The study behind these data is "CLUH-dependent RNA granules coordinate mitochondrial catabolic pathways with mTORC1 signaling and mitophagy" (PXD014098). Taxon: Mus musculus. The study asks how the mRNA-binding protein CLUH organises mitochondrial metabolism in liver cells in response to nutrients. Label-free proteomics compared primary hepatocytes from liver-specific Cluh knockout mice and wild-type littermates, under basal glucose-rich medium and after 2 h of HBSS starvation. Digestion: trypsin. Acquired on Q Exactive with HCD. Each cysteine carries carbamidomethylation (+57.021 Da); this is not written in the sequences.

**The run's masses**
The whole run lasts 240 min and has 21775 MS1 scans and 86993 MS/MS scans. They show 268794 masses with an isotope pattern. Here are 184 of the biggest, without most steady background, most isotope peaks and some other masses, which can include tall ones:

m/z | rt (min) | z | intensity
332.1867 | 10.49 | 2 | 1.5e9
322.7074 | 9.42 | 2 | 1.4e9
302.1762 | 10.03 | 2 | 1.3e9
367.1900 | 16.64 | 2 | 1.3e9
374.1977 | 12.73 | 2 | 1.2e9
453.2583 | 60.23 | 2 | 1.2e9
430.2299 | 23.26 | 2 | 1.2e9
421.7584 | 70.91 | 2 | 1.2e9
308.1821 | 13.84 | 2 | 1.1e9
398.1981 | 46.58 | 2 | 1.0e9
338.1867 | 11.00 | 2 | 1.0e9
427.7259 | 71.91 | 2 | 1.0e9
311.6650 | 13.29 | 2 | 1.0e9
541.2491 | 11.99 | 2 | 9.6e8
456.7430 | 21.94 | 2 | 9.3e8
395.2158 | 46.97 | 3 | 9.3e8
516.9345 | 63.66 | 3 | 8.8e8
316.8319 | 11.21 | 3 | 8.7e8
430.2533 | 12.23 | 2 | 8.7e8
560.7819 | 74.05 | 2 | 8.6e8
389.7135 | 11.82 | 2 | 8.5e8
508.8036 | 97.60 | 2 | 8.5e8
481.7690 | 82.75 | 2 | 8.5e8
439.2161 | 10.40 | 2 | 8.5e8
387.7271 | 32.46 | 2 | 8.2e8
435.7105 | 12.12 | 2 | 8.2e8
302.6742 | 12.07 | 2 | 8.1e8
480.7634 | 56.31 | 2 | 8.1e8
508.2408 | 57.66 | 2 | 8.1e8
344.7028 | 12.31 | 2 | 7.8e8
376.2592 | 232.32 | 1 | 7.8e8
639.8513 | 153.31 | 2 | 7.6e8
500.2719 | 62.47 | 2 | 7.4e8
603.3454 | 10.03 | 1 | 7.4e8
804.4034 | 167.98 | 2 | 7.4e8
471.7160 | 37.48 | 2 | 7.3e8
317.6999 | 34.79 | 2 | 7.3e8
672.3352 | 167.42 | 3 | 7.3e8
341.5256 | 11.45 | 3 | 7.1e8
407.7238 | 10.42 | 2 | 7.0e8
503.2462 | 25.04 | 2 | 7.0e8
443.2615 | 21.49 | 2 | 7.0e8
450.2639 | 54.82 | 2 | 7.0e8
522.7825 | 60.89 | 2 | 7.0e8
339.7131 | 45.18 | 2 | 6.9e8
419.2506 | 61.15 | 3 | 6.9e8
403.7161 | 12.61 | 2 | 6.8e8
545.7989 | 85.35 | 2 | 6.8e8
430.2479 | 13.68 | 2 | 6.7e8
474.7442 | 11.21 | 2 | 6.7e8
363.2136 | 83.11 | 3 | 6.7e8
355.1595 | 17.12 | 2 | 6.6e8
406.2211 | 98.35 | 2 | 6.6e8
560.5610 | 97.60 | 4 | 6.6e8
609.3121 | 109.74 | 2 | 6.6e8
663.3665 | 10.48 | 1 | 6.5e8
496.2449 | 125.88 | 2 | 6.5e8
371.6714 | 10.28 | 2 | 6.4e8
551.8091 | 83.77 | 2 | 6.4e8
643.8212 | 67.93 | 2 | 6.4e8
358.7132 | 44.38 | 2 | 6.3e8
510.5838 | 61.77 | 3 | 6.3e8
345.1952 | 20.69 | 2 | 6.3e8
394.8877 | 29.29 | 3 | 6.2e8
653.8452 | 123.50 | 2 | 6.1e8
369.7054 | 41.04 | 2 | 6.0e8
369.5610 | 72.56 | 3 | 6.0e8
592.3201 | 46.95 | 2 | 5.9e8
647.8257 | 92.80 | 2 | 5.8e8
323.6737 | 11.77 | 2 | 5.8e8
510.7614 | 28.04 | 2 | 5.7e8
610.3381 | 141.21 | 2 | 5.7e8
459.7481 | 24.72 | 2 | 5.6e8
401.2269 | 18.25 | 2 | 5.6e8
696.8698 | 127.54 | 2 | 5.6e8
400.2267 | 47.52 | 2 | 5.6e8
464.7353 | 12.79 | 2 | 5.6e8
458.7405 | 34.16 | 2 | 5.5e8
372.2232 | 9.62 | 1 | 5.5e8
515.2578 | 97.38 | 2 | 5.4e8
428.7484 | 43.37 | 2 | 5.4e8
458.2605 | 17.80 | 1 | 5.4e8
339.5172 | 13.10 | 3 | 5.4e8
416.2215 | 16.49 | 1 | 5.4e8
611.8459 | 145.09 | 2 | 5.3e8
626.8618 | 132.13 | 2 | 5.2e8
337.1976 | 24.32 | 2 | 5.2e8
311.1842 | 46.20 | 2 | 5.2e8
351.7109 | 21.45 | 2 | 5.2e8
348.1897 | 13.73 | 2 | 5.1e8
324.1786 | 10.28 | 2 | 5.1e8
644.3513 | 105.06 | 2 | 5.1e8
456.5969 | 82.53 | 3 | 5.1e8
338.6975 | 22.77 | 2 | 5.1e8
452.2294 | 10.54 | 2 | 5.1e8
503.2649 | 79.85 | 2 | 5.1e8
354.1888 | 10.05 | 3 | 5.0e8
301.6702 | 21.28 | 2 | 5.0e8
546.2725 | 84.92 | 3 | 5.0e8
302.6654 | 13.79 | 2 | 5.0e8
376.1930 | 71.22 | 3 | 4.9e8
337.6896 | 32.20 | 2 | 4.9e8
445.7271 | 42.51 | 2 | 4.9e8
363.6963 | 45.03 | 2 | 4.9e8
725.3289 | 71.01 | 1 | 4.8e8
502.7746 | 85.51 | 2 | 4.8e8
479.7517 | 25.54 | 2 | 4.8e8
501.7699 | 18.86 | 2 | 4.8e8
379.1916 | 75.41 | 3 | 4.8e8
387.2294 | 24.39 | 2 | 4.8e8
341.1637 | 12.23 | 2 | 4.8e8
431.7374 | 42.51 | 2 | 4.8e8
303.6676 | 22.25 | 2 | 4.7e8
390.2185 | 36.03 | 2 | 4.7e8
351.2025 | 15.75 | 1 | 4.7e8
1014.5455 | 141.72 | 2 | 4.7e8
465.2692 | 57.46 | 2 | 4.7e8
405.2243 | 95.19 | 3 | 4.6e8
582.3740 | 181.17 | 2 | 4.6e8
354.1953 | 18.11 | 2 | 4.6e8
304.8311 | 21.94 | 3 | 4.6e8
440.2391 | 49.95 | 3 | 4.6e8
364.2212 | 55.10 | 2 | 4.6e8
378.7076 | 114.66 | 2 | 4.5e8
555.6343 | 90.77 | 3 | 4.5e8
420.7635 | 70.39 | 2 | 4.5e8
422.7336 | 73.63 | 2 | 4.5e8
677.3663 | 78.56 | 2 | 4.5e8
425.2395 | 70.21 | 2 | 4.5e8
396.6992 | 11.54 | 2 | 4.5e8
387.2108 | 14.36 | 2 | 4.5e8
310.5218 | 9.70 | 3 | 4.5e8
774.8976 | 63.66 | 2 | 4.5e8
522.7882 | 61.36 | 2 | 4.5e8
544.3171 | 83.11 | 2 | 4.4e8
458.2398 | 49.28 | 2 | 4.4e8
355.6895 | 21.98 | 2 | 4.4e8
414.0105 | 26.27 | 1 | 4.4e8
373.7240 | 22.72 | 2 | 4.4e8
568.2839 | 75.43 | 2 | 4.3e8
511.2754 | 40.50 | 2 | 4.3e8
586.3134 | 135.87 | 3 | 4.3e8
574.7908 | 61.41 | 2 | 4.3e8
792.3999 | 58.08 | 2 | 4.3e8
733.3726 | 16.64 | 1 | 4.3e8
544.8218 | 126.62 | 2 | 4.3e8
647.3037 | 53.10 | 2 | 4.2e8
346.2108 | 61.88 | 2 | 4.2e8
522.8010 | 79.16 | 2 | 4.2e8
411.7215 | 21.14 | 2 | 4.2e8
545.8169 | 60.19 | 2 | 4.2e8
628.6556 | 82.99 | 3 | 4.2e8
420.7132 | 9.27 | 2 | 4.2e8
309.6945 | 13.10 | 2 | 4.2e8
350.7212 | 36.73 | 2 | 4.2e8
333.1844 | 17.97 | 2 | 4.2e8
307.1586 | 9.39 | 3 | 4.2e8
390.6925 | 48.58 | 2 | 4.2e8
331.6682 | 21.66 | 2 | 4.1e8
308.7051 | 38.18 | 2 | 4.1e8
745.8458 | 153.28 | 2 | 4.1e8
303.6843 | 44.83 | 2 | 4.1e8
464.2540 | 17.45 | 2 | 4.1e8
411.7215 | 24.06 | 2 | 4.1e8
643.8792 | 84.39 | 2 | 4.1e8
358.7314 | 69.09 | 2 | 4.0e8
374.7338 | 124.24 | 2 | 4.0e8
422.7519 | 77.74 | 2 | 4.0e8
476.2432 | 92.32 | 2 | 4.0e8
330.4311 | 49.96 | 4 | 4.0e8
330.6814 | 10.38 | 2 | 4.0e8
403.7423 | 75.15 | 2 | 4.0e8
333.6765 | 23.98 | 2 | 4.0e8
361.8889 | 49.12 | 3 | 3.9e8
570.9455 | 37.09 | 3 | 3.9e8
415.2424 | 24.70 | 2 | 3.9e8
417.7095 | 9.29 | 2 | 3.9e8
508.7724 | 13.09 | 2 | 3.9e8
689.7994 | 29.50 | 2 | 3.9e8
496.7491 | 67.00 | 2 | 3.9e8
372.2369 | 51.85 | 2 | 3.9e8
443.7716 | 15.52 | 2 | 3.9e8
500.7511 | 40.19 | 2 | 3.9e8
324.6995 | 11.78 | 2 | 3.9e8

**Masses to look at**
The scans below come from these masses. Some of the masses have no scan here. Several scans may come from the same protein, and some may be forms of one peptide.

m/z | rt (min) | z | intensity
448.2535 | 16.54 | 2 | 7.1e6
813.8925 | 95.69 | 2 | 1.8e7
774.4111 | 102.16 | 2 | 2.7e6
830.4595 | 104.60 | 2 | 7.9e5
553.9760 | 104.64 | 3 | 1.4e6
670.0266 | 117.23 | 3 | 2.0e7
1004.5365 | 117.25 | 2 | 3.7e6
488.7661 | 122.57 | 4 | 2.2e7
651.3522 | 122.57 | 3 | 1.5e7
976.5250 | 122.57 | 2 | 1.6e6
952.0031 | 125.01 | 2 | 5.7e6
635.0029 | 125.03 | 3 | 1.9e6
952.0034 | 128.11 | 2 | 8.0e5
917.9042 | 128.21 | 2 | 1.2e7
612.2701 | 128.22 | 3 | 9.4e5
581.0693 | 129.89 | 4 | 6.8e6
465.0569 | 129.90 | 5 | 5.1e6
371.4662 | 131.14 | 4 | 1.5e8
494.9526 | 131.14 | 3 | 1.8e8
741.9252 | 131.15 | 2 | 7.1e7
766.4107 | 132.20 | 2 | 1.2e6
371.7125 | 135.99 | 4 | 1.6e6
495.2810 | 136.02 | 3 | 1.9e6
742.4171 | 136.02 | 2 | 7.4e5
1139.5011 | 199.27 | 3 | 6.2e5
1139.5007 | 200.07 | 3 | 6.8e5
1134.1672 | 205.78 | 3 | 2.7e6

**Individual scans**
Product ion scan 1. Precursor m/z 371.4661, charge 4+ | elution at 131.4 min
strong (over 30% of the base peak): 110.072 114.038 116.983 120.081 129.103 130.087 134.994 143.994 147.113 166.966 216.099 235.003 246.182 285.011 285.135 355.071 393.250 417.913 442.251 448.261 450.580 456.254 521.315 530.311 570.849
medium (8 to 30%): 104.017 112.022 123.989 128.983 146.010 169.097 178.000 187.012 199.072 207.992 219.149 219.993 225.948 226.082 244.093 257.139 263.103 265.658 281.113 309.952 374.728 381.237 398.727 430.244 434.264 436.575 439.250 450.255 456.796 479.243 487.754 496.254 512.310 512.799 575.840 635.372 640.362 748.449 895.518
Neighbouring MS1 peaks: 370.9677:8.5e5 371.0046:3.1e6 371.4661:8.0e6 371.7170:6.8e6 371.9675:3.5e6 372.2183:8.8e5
Leading candidate: VNEVERLIHFVK
Probability correct: 99%
Source protein: Amine oxidase [flavin-containing] B (Maob, Q8BW75)
Interpreted peaks:
imm H 110.072
imm F 120.081
y1-H2O 129.103
y1-NH3 130.087
y1 147.113
y2 246.182
y4++ 265.658
y3 393.250
y7++ 456.796
y8-H2O++ 512.310
y8-NH3++ 512.799
y8++ 521.315
y4 530.311
y9++ 570.849
y10++ 635.372

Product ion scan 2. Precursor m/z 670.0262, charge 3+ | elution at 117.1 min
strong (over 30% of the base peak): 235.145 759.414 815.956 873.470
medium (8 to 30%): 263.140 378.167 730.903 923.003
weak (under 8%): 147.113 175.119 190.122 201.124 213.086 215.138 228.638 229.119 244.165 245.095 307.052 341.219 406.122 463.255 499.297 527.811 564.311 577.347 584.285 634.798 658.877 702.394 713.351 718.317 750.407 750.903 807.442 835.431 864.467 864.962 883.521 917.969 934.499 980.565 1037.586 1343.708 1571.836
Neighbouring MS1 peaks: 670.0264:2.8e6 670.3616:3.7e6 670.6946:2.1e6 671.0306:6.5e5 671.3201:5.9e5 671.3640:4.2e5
Leading candidate: YVDLGGSYVGPTQNRILR
Probability correct: 99%
Source protein: Amine oxidase [flavin-containing] B (Maob, Q8BW75)
Interpreted peaks:
y1 175.119
int(DL-CO) 201.124
int(DL) 229.119
a2 235.145
b2 263.140
b3 378.167
y8++ 499.297
y9++ 527.811
y10++ 577.347
y11++ 658.877
y12++ 702.394
y13++ 730.903
y14-H2O++ 750.407
y14-NH3++ 750.903
y14++ 759.414
y15-NH3++ 807.442
y15++ 815.956
y16-H2O++ 864.467
y16-NH3++ 864.962
y16++ 873.470
y17++ 923.003
y8-NH3 980.565
y9-NH3 1037.586

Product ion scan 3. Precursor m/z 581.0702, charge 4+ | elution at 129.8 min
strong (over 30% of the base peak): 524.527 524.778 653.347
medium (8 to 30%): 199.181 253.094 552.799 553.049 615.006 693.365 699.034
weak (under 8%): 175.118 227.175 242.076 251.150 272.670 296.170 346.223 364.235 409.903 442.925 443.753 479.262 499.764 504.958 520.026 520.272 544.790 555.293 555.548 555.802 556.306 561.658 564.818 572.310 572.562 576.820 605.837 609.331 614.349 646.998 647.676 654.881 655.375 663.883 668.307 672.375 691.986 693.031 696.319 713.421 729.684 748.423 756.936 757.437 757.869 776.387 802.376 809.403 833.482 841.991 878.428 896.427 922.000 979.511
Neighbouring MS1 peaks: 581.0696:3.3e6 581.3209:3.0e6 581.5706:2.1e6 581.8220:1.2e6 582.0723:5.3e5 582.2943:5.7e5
Leading candidate: LLHDCGLSVVVLEARDRVGGR
Probability correct: 99%
Source protein: Amine oxidase [flavin-containing] B (Maob, Q8BW75)
Interpreted peaks:
y1 175.118
a2 199.181
b2 227.175
y5++ 272.670
y8+++ 296.170
b3-H2O 346.223
b3 364.235
y11+++ 409.903
y12+++ 442.925
y8++ 443.753
b4 479.262
y9-NH3++ 499.764
y14+++ 504.958
y19++++ 524.527
y19++++ iso1 524.778
y20++++ 552.799
y20++++ iso1 553.049
y10-H2O++ 555.802
y10-NH3++ 556.306
y16+++ 561.658
y10++ 564.818
parent-NH3++++ 576.820
y11-NH3++ 605.837
y11++ 614.349
y17+++ 615.006
y18+++ 653.347
y12-H2O++ 654.881
y12-NH3++ 655.375
y12++ 663.883
b6 696.319
y19+++ 699.034
y13++ 713.421
y14-NH3++ 748.423
y14++ 756.936
y14++ iso1 757.437
b7 809.403
y16-NH3++ 833.482
y16++ 841.991
b8-H2O 878.428
b8 896.427
y17++ 922.000
y18++ 979.511

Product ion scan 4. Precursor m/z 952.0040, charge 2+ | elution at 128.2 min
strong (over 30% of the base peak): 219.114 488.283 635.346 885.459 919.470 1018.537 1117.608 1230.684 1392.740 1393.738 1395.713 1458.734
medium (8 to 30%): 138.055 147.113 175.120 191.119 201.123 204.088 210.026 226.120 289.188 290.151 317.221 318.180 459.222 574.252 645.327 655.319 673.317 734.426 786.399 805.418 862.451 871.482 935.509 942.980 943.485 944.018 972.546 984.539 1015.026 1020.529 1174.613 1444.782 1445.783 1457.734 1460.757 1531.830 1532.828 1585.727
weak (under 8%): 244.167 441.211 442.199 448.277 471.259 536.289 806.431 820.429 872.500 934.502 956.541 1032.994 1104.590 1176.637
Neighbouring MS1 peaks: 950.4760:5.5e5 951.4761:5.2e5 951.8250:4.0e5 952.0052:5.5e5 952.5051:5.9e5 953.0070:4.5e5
Leading candidate: (+42.01)-SNKSDVIVVGGGISGMAAAK
Probability correct: 99%
Source protein: Amine oxidase [flavin-containing] B (Maob, Q8BW75)
Interpreted peaks:
y1 147.113
y2-NH3 201.123
y3 289.188
b4-H2O 441.211
b4-NH3 442.199
b4 459.222
b5 574.252
a6 645.327
b6 673.317
b7 786.399
y9 805.418
y10 862.451
b8 885.459
y11 919.470
parent-NH3++ 943.485
a9 956.541
b9 984.539
y12 1018.537
y13 1117.608
y14 1230.684
b15-NH3 1395.713
y16 1444.782
y17 1531.830
y17 iso1 1532.828

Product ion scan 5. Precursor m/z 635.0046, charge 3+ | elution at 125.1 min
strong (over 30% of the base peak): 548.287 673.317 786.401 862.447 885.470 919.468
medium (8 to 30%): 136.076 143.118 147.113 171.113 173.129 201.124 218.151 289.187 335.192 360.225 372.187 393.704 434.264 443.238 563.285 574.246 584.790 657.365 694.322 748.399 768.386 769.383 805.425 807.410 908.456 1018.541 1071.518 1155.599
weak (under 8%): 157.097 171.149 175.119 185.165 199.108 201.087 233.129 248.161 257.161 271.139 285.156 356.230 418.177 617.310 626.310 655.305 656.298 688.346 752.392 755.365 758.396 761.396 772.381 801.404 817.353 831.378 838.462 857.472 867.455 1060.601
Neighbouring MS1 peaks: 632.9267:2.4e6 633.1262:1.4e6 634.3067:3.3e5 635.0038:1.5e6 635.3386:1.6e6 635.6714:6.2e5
Same neutral mass as scan 4, at another charge, but 3 min earlier. The peaks in common include scan 4's b7, b8, y1, y3, y9, y10, y11 and y12.
Leading candidate: (+42.01)-SNKSDVIVVGGGISGMAAAK
Probability correct: 99%
Source protein: Amine oxidase [flavin-containing] B (Maob, Q8BW75)
Interpreted peaks:
int(GI-CO) 143.118
y1 147.113
int(VG) 157.097
int(GI) 171.113
y2-NH3 201.124
y2 218.151
int(VGGG) 271.139
int(GGGI) 285.156
y3 289.187
y4 360.225
b3 372.187
b7++ 393.704
b8++ 443.238
y6 548.287
b5 574.246
y7-H2O 617.310
b6-H2O 655.305
b6 673.317
y8 748.399
b7-H2O 768.386
b7 786.401
y9 805.425
a8 857.472
y10 862.447
b8-H2O 867.455
b8 885.470
y11 919.468
y12 1018.541
b12 1155.599

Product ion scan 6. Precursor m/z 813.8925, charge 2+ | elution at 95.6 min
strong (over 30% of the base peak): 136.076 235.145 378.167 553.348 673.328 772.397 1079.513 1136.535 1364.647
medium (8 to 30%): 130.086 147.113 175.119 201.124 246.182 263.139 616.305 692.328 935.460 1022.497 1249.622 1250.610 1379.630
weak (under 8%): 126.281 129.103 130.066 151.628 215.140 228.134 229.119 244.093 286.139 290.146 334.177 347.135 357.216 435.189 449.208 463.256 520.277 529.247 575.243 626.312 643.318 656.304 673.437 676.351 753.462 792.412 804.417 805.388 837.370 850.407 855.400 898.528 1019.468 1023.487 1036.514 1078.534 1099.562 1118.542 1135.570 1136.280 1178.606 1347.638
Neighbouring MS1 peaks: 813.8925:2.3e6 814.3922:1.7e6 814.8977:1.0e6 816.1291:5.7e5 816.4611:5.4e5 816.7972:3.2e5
Relative to scan 2, this peptide measures about 381.29 Da lighter. Recurring here: scan 2's b2, b3 and y1.
Leading candidate: YVDLGGSYVGPTQN(+0.98)R
Probability correct: 95%
Source protein: Amine oxidase [flavin-containing] B (Maob, Q8BW75)
Interpreted peaks:
imm Y 136.076
y1 175.119
int(DL-CO) 201.124
int(LGG) 228.134
int(DL) 229.119
a2 235.145
int(QN(+0.98)) 244.093
b2 263.139
int(DLG) 286.139
y2 290.146
b3 378.167
y5 616.305
y6-NH3 656.304
y6 673.328
b7 692.328
y7 772.397
parent-NH3++ 805.388
y8 935.460
y9 1022.497
y10 1079.513
y11 1136.535
y12 1249.622
y13 1364.647

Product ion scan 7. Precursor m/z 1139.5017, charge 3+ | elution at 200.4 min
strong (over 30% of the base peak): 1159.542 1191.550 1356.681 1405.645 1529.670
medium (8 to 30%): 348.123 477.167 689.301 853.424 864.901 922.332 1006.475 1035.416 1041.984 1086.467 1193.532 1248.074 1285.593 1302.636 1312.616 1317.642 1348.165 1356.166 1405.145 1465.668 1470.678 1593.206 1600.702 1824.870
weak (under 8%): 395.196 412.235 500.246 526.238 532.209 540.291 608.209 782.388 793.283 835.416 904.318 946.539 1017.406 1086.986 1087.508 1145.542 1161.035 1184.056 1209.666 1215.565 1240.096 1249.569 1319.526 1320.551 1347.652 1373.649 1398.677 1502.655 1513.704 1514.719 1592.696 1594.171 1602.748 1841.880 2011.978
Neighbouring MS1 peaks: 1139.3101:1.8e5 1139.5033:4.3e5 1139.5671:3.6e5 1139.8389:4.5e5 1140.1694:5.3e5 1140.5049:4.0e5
Leading candidate: TMDEMGQEIPSDAPWKAPLAEEWDYMTM(+15.99)K
Probability correct: 90%
Also possible: TMDEMGQEIPSDAPWKAPLAEEWDYM(+15.99)TMK, probability 10%
Source protein: Amine oxidase [flavin-containing] B (Maob, Q8BW75)
Interpreted peaks (best match):
b3 348.123
y3 395.196
int(PWK) 412.235
b4 477.167
y4 526.238
b5 608.209
y5 689.301
b7 793.283
y14++ 864.901
b8-H2O 904.318
b8 922.332
y16++ 1006.475
b9-H2O 1017.406
b9 1035.416
y17++ 1041.984
y20-CH4SO++ 1159.542
y20++ 1191.550
y21++ 1248.074
y22++ 1312.616
y10 1319.526
y24++ 1405.145
y24++ iso1 1405.645
y12-CH4SO 1465.668
y25++ 1470.678
b26-H2O++ 1502.655
y12 1529.670
y27++ 1592.696
y27++ iso1 1593.206
y13 1600.702

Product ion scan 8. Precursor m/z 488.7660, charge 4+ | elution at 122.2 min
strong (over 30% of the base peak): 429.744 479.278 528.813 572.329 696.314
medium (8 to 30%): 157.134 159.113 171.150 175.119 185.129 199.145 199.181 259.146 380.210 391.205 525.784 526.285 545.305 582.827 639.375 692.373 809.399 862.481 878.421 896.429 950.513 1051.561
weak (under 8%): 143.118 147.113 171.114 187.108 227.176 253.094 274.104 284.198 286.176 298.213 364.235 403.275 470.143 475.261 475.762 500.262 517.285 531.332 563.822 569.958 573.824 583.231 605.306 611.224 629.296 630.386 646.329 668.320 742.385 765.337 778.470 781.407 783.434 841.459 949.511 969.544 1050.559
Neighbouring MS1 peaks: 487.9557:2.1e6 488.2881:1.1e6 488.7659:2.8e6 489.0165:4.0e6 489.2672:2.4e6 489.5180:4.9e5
Compared with scan 3, this peptide measures about 369.22 Da lighter. Shared peaks include that scan's b2, b3, b6, b7, b8 and y1. Shifted by that mass, divided by the ion's charge: scan 3's y8++ to 259.146 (y4++ here), y10++ to 380.210 (y6++ here), y11++ to 429.744 (y7++ here), y12++ to 479.278 (y8++ here), y13++ to 528.813 (y9++ here).
Leading candidate: LLHDCGLSVVVLEARDR
Probability correct: 99%
Source protein: Amine oxidase [flavin-containing] B (Maob, Q8BW75)
Interpreted peaks:
int(GL-CO) 143.118
int(SV-CO) 159.113
int(GL) 171.114
int(VV-CO) 171.150
y1 175.119
int(SV) 187.108
int(VV) 199.145
a2 199.181
b2 227.176
int(HD) 253.094
y4++ 259.146
int(SVV) 286.176
int(VVV) 298.213
b3 364.235
y6++ 380.210
y7++ 429.744
int(HDCG) 470.143
y8++ 479.278
y4-NH3 500.262
y4 517.285
y9++ 528.813
y10++ 572.329
y5-NH3 629.296
y5 646.329
a6 668.320
b6 696.314
y6-NH3 742.385
a7 781.407
b7 809.399
y7-NH3 841.459
b8-H2O 878.421
b8 896.429

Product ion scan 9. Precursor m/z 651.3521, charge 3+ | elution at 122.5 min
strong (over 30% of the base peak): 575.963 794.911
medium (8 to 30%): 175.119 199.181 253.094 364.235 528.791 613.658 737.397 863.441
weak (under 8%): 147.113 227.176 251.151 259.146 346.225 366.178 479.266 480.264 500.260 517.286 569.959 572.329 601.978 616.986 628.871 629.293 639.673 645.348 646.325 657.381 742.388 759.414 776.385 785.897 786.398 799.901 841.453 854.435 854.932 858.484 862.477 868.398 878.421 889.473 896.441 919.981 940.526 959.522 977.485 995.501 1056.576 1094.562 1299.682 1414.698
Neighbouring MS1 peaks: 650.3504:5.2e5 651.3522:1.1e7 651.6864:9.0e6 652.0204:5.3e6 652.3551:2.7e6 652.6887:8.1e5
The same neutral mass as scan 8, at another charge and at about the same time. Recurring here: scan 8's b2, b3, y1, y4, y4++, y5 and y10++.
Leading candidate: LLHDCGLSVVVLEARDR
Probability correct: 99%
Source protein: Amine oxidase [flavin-containing] B (Maob, Q8BW75)
Interpreted peaks:
y1 175.119
a2 199.181
b2 227.176
int(LH) 251.151
int(HD) 253.094
y4++ 259.146
b3-H2O 346.225
b3 364.235
int(LHD) 366.178
b4 479.266
y4-NH3 500.260
y4 517.286
y10++ 572.329
y15+++ 575.963
y16+++ 613.658
y11++ 628.871
parent-H2O+++ 645.348
y5 646.325
y12++ 657.381
y13++ 737.397
y6-NH3 742.388
y6 759.414
y14-NH3++ 786.398
y14++ 794.911
y7-NH3 841.453
y15-H2O++ 854.435
y15-NH3++ 854.932
y7 858.484
y15++ 863.441
b8-H2O 878.421
b16++ 889.473
y16++ 919.981
y8-NH3 940.526
b9-H2O 977.485
b9 995.501
b10 1094.562

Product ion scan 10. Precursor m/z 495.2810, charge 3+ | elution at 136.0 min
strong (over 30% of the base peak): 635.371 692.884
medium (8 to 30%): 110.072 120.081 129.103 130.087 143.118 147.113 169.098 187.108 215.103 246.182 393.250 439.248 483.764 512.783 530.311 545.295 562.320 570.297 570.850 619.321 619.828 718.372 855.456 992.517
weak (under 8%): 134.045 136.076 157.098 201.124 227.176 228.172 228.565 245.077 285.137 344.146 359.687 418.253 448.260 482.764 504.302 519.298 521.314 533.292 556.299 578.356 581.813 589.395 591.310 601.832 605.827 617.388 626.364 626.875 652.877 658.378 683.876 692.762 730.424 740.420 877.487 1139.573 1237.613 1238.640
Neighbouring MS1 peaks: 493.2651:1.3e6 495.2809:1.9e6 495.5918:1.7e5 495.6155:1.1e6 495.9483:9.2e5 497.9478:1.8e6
Relative to scan 1, this peptide measures about 0.99 Da heavier. The peaks in common include that scan's y1, y2, y3, y4, y8++, y9++ and y10++.
Leading candidate: VN(+0.98)EVERLIHFVK
Probability correct: 99%
Source protein: Amine oxidase [flavin-containing] B (Maob, Q8BW75)
Interpreted peaks:
imm H 110.072
imm F 120.081
y1-H2O 129.103
y1-NH3 130.087
y1 147.113
a2 187.108
b2 215.103
int(LI) 227.176
y2-H2O 228.172
int(N(+0.98)E) 245.077
y2 246.182
int(HF) 285.137
b3 344.146
y3 393.250
y8++ 521.314
y4 530.311
y9++ 570.850
b10++ 619.828
y5-NH3 626.364
y10++ 635.371
y11-H2O++ 683.876
y11++ 692.884

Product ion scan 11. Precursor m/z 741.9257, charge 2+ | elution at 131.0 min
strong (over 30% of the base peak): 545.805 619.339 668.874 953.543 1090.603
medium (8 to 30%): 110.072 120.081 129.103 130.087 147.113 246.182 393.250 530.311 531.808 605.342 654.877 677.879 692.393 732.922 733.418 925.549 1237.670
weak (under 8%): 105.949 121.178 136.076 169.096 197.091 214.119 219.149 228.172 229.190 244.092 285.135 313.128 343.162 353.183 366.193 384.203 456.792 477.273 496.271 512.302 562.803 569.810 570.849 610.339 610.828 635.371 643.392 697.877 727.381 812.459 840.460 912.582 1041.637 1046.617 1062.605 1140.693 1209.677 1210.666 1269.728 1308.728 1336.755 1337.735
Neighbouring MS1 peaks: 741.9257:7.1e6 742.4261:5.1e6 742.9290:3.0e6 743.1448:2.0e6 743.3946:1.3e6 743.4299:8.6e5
The same neutral mass as scan 1, in a different charge state and at about the same time. The peaks in common include scan 1's y1, y2, y3, y4, y7++, y9++ and y10++.
Leading candidate: VNEVERLIHFVK
Probability correct: 99%
Source protein: Amine oxidase [flavin-containing] B (Maob, Q8BW75)
Interpreted peaks:
imm H 110.072
imm F 120.081
y1-H2O 129.103
y1-NH3 130.087
y1 147.113
b2-NH3 197.091
b2 214.119
y2-H2O 228.172
int(NE) 244.092
y2 246.182
int(HF) 285.135
b3 343.162
int(HFV) 384.203
y3 393.250
y7++ 456.792
b8++ 477.273
y4-H2O 512.302
y4 530.311
b9++ 545.805
y9++ 570.849
b10-H2O++ 610.339
b10-NH3++ 610.828
b10++ 619.339
y10++ 635.371
y5 643.392
b11++ 668.874
y11++ 692.393
b6 727.381
parent-H2O++ 732.922
parent-NH3++ 733.418
a7 812.459
b7 840.460
y7 912.582
a8 925.549
b8 953.543
a9 1062.605
b9 1090.603
y9 1140.693
a10 1209.677
b10 1237.670
y10 1269.728

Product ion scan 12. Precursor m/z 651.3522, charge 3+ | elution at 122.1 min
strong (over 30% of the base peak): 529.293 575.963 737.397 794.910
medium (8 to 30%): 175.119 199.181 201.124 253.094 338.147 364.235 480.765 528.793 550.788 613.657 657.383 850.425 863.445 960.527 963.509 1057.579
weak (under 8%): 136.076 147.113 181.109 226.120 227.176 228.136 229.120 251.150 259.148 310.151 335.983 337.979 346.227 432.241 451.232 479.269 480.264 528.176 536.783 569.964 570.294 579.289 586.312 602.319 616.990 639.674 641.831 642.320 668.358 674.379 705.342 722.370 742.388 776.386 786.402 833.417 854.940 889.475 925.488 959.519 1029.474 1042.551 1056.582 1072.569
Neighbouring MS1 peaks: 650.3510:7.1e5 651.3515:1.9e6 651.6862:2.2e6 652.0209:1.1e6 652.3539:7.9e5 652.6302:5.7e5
The same neutral mass as scan 8, in a different charge state and at about the same time. The peaks in common include scan 8's b2, b3, y1 and y4++.
Leading candidate: LLHDCGLSVVVLEARDR
Probability correct: 90%
Source protein: Amine oxidase [flavin-containing] B (Maob, Q8BW75)
Interpreted peaks:
y1 175.119
a2 199.181
b2 227.176
y4++ 259.148
b3-H2O 346.227
b3 364.235
y15+++ 575.963
y16+++ 613.657
y12++ 657.383
y13++ 737.397
y6-NH3 742.388
y14-NH3++ 786.402
y14++ 794.910
y15++ 863.445
b16++ 889.475

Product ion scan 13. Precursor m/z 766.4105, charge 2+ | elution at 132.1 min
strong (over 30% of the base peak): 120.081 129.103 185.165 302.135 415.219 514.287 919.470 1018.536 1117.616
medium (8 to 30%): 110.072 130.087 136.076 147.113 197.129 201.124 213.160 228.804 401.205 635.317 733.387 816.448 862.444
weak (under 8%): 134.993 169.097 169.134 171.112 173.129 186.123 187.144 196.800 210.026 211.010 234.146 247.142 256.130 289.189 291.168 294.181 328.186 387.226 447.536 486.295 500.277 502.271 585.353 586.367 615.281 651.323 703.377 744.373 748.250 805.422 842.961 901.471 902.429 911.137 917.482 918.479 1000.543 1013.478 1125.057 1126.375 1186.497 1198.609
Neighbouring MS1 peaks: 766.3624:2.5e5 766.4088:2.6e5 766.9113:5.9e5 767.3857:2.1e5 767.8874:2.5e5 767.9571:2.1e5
Relative to scan 5, this peptide measures about 371.19 Da lighter. The peaks in common include scan 5's y1, y3, y9, y10, y11 and y12. Shifted by that mass: that scan's b6 to 302.135 (b3 here), b7 to 415.219 (b4 here), b8 to 514.287 (b5 here).
Leading candidate: SDVIVVGGGISGMAAAK
Probability correct: 99%
Source protein: Amine oxidase [flavin-containing] B (Maob, Q8BW75)
Interpreted peaks:
y1-H2O 129.103
y1-NH3 130.087
y1 147.113
int(GI) 171.112
int(VI-CO) 185.165
y2-NH3 201.124
int(VI) 213.160
y3 289.189
b3 302.135
int(DVI) 328.186
a4 387.226
b4 415.219
a5 486.295
b5 514.287
y7 635.317
y9 805.422
y10 862.444
y11-H2O 901.471
y11-NH3 902.429
y11 919.470
y12 1018.536
y13 1117.616

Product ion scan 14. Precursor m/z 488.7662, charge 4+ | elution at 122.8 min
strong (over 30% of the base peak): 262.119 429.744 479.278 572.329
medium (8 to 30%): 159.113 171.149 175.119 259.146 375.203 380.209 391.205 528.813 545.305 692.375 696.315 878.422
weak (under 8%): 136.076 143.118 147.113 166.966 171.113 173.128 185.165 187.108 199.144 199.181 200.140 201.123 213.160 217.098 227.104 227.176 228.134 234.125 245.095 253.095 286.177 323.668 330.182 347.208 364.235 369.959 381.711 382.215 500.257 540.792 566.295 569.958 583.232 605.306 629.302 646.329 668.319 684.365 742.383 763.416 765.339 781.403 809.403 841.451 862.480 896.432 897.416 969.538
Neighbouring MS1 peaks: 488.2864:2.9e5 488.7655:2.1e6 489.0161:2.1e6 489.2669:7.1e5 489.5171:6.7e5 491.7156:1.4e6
Same precursor as scan 8. Shared peaks include that scan's y1, y4++, y5, y6++, y7++, y8++, y9++ and y10++.
Leading candidate: LLHDCGLSVVVLEARDR
Probability correct: 99%
Source protein: Amine oxidase [flavin-containing] B (Maob, Q8BW75)
Interpreted peaks:
int(GL-CO) 143.118
int(SV-CO) 159.113
int(GL) 171.113
int(VV-CO) 171.149
int(LS-CO) 173.128
y1 175.119
int(VL-CO) 185.165
int(SV) 187.108
int(VV) 199.144
a2 199.181
int(LS) 201.123
int(VL) 213.160
b2 227.176
int(HD) 253.095
y4++ 259.146
int(SVV) 286.177
y5++ 323.668
b3 364.235
y6++ 380.209
y7++ 429.744
y8++ 479.278
y4-NH3 500.257
y9++ 528.813
y10++ 572.329
y5-NH3 629.302
y5 646.329
a6 668.319
b6 696.315
y6-NH3 742.383
a7 781.403
b7 809.403
y7-NH3 841.451
b8-H2O 878.422
b8 896.432

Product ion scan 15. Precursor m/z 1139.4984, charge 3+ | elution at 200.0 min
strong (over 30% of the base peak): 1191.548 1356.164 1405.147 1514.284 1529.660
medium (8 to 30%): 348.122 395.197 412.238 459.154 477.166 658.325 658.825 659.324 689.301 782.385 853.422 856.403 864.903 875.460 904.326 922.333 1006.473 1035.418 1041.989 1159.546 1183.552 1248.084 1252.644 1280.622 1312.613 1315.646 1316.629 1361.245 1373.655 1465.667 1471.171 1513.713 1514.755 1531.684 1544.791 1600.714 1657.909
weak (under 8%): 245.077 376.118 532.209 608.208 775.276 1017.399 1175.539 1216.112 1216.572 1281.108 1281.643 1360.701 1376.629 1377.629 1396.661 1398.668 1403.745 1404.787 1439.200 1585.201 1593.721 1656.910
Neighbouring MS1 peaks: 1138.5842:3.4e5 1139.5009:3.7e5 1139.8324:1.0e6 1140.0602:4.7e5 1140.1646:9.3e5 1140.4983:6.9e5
The same precursor as scan 7 and at about the same time. Shared peaks include scan 7's y13, y14++, y16++, y17++, y20++, y21++, y22++ and y24++.
Leading candidate: TMDEMGQEIPSDAPWKAPLAEEWDYMTM(+15.99)K
Probability correct: 95%
Source protein: Amine oxidase [flavin-containing] B (Maob, Q8BW75)
Interpreted peaks:
int(DE) 245.077
b3 348.122
int(MDE) 376.118
y3 395.197
int(PWK) 412.238
b4-H2O 459.154
b4 477.166
b5 608.208
y5 689.301
b7-H2O 775.276
y14-NH3++ 856.403
y14++ 864.903
b8-H2O 904.326
b8 922.333
y16++ 1006.473
b9-H2O 1017.399
b9 1035.418
y17++ 1041.989
y20-CH4SO++ 1159.546
y20++ 1191.548
y21++ 1248.084
y22++ 1312.613
y23++ 1376.629
y24++ 1405.147
y12-CH4SO 1465.667
y12 1529.660
y13 1600.714

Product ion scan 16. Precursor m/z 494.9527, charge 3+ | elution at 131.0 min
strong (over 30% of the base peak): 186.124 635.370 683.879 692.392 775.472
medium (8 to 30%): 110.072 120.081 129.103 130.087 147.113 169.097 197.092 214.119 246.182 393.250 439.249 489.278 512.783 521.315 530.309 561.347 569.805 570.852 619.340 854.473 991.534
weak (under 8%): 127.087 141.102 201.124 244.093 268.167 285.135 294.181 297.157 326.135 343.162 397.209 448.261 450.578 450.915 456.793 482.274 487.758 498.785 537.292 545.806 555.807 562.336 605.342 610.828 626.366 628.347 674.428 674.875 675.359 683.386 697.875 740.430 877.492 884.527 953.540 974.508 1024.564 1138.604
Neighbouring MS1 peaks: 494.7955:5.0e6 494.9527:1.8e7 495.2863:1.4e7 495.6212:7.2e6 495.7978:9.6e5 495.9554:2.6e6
The same neutral mass as scan 11, in a different charge state and at about the same time. Shared peaks include that scan's y1, y2, y3, y4, y7++, y9++, y10++ and y11++.
Leading candidate: VNEVERLIHFVK
Probability correct: 99%
Source protein: Amine oxidase [flavin-containing] B (Maob, Q8BW75)
Interpreted peaks:
imm H 110.072
imm F 120.081
y1-H2O 129.103
y1-NH3 130.087
y1 147.113
a2 186.124
b2-NH3 197.092
b2 214.119
int(NE) 244.093
y2 246.182
int(HF) 285.135
b3-NH3 326.135
b3 343.162
y3 393.250
y7++ 456.793
parent-NH3+++ 489.278
y8++ 521.315
y4 530.309
b9-NH3++ 537.292
b9++ 545.806
y9-NH3++ 562.336
y9++ 570.852
b10-NH3++ 610.828
b10++ 619.340
y5-NH3 626.366
y10++ 635.370
y11-H2O++ 683.386
y11-NH3++ 683.879
y11++ 692.392
b8 953.540

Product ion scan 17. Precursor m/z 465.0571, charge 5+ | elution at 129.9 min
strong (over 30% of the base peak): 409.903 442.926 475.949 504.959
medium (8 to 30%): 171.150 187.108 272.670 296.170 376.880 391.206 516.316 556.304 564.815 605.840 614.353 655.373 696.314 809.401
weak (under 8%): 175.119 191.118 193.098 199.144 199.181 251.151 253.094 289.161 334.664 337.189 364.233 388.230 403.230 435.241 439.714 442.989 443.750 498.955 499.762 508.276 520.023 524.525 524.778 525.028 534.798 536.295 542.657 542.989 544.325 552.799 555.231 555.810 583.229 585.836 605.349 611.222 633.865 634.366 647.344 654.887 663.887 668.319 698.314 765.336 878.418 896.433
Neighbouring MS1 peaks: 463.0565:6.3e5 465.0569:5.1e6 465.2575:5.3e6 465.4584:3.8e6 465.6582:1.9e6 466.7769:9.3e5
The same neutral mass as scan 3, in a different charge state and at about the same time. Shared peaks include scan 3's y8++, y8+++, y10++, y11++, y11+++, y12++, y12+++ and y14+++.
Leading candidate: LLHDCGLSVVVLEARDRVGGR
Probability correct: 99%
Source protein: Amine oxidase [flavin-containing] B (Maob, Q8BW75)
Interpreted peaks:
int(VV-CO) 171.150
y1 175.119
int(SV) 187.108
int(VV) 199.144
a2 199.181
int(LH) 251.151
int(HD) 253.094
y5++ 272.670
y3 289.161
y8+++ 296.170
b3 364.233
y10+++ 376.880
y4 388.230
y11+++ 409.903
y8-NH3++ 435.241
b8-H2O++ 439.714
y12+++ 442.926
y8++ 443.750
y13+++ 475.949
y9-NH3++ 499.762
y14+++ 504.959
y9++ 508.276
y15+++ 542.657
y15+++ iso1 542.989
y10-H2O++ 555.810
y10-NH3++ 556.304
y10++ 564.815
y11-H2O++ 605.349
y11-NH3++ 605.840
y11++ 614.353
y12-NH3++ 655.373
y12++ 663.887
a6 668.319
b6 696.314
b7 809.401
b8-H2O 878.418
b8 896.433

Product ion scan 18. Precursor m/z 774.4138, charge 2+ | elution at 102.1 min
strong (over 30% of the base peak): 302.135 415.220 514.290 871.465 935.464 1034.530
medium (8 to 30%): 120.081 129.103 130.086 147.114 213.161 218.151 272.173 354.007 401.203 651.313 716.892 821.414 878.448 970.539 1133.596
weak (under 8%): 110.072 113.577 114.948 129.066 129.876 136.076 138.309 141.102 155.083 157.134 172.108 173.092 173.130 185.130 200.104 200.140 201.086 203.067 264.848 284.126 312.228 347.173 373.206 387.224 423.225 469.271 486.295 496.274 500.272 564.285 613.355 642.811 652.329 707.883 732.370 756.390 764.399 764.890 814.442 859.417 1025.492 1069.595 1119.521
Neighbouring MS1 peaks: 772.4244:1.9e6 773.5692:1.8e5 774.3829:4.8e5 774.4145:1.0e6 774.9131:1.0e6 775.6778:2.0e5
Compared with scan 13, the neutral mass is about 16.01 Da heavier. The peaks in common include that scan's b3, b4, b5 and y1. Shifted by that mass: scan 13's y7 to 651.313, y9 to 821.414, y10 to 878.448, y11 to 935.464, y12 to 1034.530.
Leading candidate: SDVIVVGGGISGM(+15.99)AAAK
Probability correct: 90%
Source protein: Amine oxidase [flavin-containing] B (Maob, Q8BW75)
Interpreted peaks:
y1-H2O 129.103
y1-NH3 130.086
y1 147.114
y2-H2O 200.140
b2 203.067
int(VI) 213.161
y2 218.151
b3-H2O 284.126
b3 302.135
int(VIV) 312.228
a4 387.224
b4 415.220
a5 486.295
b5-H2O 496.274
b5 514.290
y6 564.285
b6 613.355
y7 651.313
y8 764.399
y10-CH4SO 814.442
y9 821.414
y11-CH4SO 871.465
y10 878.448
y11 935.464
y12-CH4SO 970.539
y12 1034.530
y13 1133.596

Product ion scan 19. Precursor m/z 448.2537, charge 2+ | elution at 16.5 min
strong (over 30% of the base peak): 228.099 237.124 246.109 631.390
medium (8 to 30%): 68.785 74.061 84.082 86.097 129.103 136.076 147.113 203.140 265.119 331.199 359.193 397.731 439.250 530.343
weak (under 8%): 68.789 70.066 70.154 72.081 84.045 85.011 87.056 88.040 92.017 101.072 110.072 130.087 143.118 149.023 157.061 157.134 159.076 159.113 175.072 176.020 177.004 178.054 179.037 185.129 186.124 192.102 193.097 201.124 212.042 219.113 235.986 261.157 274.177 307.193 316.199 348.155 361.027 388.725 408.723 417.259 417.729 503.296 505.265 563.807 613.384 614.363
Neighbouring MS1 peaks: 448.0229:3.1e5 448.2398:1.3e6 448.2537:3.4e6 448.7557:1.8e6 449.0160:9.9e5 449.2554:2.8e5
Leading candidate: TYTIRNK
Probability correct: 99%
Source protein: Amine oxidase [flavin-containing] B (Maob, Q8BW75)
Interpreted peaks:
a1 74.061
imm K-NH3 84.082
imm L/I 86.097
imm N 87.056
y1-H2O 129.103
y1-NH3 130.087
imm Y 136.076
y1 147.113
a2 237.124
y2 261.157
b2 265.119
y5-H2O++ 307.193
y5++ 316.199
b3-H2O 348.155
y6-H2O++ 388.725
y6++ 397.731
y3 417.259
parent-H2O++ 439.250
y4 530.343
y5-H2O 613.384
y5-NH3 614.363
y5 631.390

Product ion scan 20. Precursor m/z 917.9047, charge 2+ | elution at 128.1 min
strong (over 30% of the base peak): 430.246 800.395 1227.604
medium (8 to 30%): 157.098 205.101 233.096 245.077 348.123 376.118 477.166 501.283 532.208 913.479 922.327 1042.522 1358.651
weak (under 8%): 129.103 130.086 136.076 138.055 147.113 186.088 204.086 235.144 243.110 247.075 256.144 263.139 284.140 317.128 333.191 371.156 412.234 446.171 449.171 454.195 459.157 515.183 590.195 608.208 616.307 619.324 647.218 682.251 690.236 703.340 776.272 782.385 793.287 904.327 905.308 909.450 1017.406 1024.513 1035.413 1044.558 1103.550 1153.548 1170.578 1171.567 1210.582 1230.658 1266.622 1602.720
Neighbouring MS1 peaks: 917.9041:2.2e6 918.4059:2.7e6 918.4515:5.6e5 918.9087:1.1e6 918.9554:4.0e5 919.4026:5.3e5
Against scan 15, this peptide measures about 1581.68 Da lighter. Recurring here: that scan's b3, b4, b5, b8 and b9.
Leading candidate: TMDEMGQEIPSDAPWK
Probability correct: 99%
Source protein: Amine oxidase [flavin-containing] B (Maob, Q8BW75)
Interpreted peaks:
y1-H2O 129.103
y1-NH3 130.086
y1 147.113
int(GQ) 186.088
a2 205.101
b2 233.096
int(DE) 245.077
int(MD) 247.075
int(PW-CO) 256.144
int(PW) 284.140
int(MGQ) 317.128
y2 333.191
b3 348.123
int(PSDA) 371.156
int(MDE) 376.118
y3-H2O 412.234
y3 430.246
int(EMGQ) 446.171
a4 449.171
b4-H2O 459.157
b4 477.166
y4 501.283
b5-H2O 590.195
b5 608.208
y5 616.307
b6-H2O 647.218
y6 703.340
y7-H2O 782.385
b7 793.287
y7 800.395
b8-H2O 904.327
b8-NH3 905.308
y8 913.479
b8 922.327
b9-H2O 1017.406
y9-H2O 1024.513
b9 1035.413
y9 1042.522
y10-NH3 1153.548
y10 1170.578
y11-NH3 1210.582
y11 1227.604
y12 1358.651
y14 1602.720

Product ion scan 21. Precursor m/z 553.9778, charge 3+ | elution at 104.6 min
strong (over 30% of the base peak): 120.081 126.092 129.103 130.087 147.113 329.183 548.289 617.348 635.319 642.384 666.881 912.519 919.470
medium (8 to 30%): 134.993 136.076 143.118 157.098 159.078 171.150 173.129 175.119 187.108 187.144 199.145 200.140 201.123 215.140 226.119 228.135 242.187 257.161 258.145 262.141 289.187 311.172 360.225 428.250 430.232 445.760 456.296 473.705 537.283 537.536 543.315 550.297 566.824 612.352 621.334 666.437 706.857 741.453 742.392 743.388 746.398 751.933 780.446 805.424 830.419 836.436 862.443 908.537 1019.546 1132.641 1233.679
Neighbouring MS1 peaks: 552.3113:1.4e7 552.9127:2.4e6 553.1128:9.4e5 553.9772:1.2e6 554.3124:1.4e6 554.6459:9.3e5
Against scan 13, this peptide measures about 128.11 Da heavier. The peaks in common include that scan's y1, y3, y7, y9, y10 and y11. Moved by the same mass: that scan's b3 to 430.232 (b4 here), b4 to 543.315 (b5 here), b5 to 642.384 (b6 here).
Leading candidate: KSDVIVVGGGISGMAAAK
Probability correct: 99%
Source protein: Amine oxidase [flavin-containing] B (Maob, Q8BW75)
Interpreted peaks:
y1-H2O 129.103
y1-NH3 130.087
y1 147.113
y2-H2O 200.140
y2-NH3 201.123
int(GGI) 228.135
int(GIS) 258.145
y3 289.187
y4 360.225
b9++ 428.250
b4 430.232
b5 543.315
y6 548.289
y13-H2O++ 550.297
y7 635.319
b6 642.384
b7 741.453
y9 805.424
y10 862.443
b10 912.519
y11 919.470

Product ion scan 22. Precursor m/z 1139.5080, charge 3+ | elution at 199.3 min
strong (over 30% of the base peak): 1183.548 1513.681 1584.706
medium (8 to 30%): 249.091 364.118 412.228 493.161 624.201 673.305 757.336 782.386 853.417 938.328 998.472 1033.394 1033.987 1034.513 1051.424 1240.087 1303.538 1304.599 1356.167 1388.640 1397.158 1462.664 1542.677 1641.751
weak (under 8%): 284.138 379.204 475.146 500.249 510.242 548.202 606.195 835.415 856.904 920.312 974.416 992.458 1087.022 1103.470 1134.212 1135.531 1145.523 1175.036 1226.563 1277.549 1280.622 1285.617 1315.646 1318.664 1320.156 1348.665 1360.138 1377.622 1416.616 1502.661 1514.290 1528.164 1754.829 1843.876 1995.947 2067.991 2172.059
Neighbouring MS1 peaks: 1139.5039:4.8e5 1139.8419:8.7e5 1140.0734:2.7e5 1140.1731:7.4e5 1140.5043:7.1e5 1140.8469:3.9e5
Leading candidate: TM(+15.99)DEMGQEIPSDAPWKAPLAEEWDYMTMK
Probability correct: 90%
Source protein: Amine oxidase [flavin-containing] B (Maob, Q8BW75)
Interpreted peaks:
b2 249.091
int(PW) 284.138
b3 364.118
y3 379.204
b4-H2O 475.146
b4 493.161
y4 510.242
b5-H2O 606.195
b5 624.201
y5 673.305
y12++ 757.336
y14++ 856.904
b8-H2O 920.312
b8 938.328
y7 974.416
y16++ 998.472
b9-H2O 1033.394
y17++ 1033.987
b9 1051.424
y8 1103.470
y20-NH3++ 1175.036
y20++ 1183.548
y21++ 1240.087
y10 1303.538
y22++ 1304.599
y23-NH3++ 1360.138
y24-NH3++ 1388.640
y24++ 1397.158
y11 1416.616
y25++ 1462.664
y12 1513.681
y13 1584.706
y16 1995.947

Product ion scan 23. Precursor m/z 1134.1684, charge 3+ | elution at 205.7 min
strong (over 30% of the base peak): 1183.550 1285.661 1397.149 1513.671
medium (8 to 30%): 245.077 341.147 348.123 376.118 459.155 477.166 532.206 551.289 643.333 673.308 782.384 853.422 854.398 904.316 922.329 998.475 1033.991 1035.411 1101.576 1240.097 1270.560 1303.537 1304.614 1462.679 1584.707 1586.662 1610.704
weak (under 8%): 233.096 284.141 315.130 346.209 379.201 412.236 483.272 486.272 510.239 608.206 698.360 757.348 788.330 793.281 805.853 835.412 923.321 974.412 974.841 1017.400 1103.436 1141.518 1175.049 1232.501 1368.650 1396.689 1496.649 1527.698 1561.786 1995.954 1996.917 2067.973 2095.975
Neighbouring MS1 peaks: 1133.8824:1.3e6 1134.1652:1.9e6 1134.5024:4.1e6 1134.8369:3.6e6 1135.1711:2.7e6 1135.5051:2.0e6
Against scan 15, the neutral mass is about 15.99 Da lighter. Recurring here: scan 15's b3, b4, b5, b8 and b9. Moved by the same mass, divided by the ion's charge: that scan's y3 to 379.201, y5 to 673.308, y12 to 1513.671, y13 to 1584.707, y16++ to 998.475.
Leading candidate: TMDEMGQEIPSDAPWKAPLAEEWDYMTMK
Probability correct: 99%
Source protein: Amine oxidase [flavin-containing] B (Maob, Q8BW75)
Interpreted peaks:
b2 233.096
int(DE) 245.077
int(PW) 284.141
int(GQE) 315.130
b3 348.123
int(MDE) 376.118
y3 379.201
int(PWK) 412.236
b4-H2O 459.155
b4 477.166
int(APWK) 483.272
y4 510.239
b5 608.206
y5 673.308
y12++ 757.348
y6 788.330
b7 793.281
b8-H2O 904.316
b8 922.329
y7 974.412
y16++ 998.475
b9-H2O 1017.400
y17++ 1033.991
b9 1035.411
y20-NH3++ 1175.049
y20++ 1183.550
y9 1232.501
y21++ 1240.097
y10 1303.537
y22++ 1304.614
y23++ 1368.650
y24++ 1397.149
y25++ 1462.679
y12-NH3 1496.649
y12 1513.671
y13 1584.707
y16 1995.954

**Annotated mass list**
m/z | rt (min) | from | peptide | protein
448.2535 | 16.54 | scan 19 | TYTIRNK | Maob
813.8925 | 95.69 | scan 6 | YVDLGGSYVGPTQN(+0.98)R | Maob
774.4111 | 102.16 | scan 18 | SDVIVVGGGISGM(+15.99)AAAK | Maob
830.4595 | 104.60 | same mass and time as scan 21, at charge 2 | KSDVIVVGGGISGMAAAK | Maob
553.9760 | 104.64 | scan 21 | KSDVIVVGGGISGMAAAK | Maob
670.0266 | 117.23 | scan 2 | YVDLGGSYVGPTQNRILR | Maob
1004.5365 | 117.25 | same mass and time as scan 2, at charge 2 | YVDLGGSYVGPTQNRILR | Maob
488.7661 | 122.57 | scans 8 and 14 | LLHDCGLSVVVLEARDR | Maob
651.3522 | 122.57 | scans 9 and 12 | LLHDCGLSVVVLEARDR | Maob
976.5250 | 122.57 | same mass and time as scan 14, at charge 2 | LLHDCGLSVVVLEARDR | Maob
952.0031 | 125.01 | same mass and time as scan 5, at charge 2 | (+42.01)-SNKSDVIVVGGGISGMAAAK | Maob
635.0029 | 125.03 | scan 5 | (+42.01)-SNKSDVIVVGGGISGMAAAK | Maob
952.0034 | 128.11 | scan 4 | (+42.01)-SNKSDVIVVGGGISGMAAAK | Maob
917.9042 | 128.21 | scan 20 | TMDEMGQEIPSDAPWK | Maob
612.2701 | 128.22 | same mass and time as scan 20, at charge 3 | TMDEMGQEIPSDAPWK | Maob
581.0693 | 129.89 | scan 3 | LLHDCGLSVVVLEARDRVGGR | Maob
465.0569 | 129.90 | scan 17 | LLHDCGLSVVVLEARDRVGGR | Maob
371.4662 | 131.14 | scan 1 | VNEVERLIHFVK | Maob
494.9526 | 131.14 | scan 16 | VNEVERLIHFVK | Maob
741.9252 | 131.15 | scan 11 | VNEVERLIHFVK | Maob
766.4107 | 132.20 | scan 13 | SDVIVVGGGISGMAAAK | Maob
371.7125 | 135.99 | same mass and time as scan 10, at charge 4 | VN(+0.98)EVERLIHFVK | Maob
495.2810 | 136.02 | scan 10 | VN(+0.98)EVERLIHFVK | Maob
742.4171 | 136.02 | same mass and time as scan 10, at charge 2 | VN(+0.98)EVERLIHFVK | Maob
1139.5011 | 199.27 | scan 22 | TM(+15.99)DEMGQEIPSDAPWKAPLAEEWDYMTMK | Maob
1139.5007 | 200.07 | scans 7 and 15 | TMDEMGQEIPSDAPWKAPLAEEWDYMTM(+15.99)K | Maob
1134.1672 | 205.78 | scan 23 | TMDEMGQEIPSDAPWKAPLAEEWDYMTMK | Maob

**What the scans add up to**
- Scans 1, 2, 3, 4, 5, 6, 7, 8, 9, 10, 11, 12, 13, 14, 15, 16, 17, 18, 19, 20, 21, 22 and 23: 11 peptides of Amine oxidase [flavin-containing] B (Maob, Q8BW75). These scans cover residues 2-49, 53-70, 82-93 and 121-149 of its 520 residues.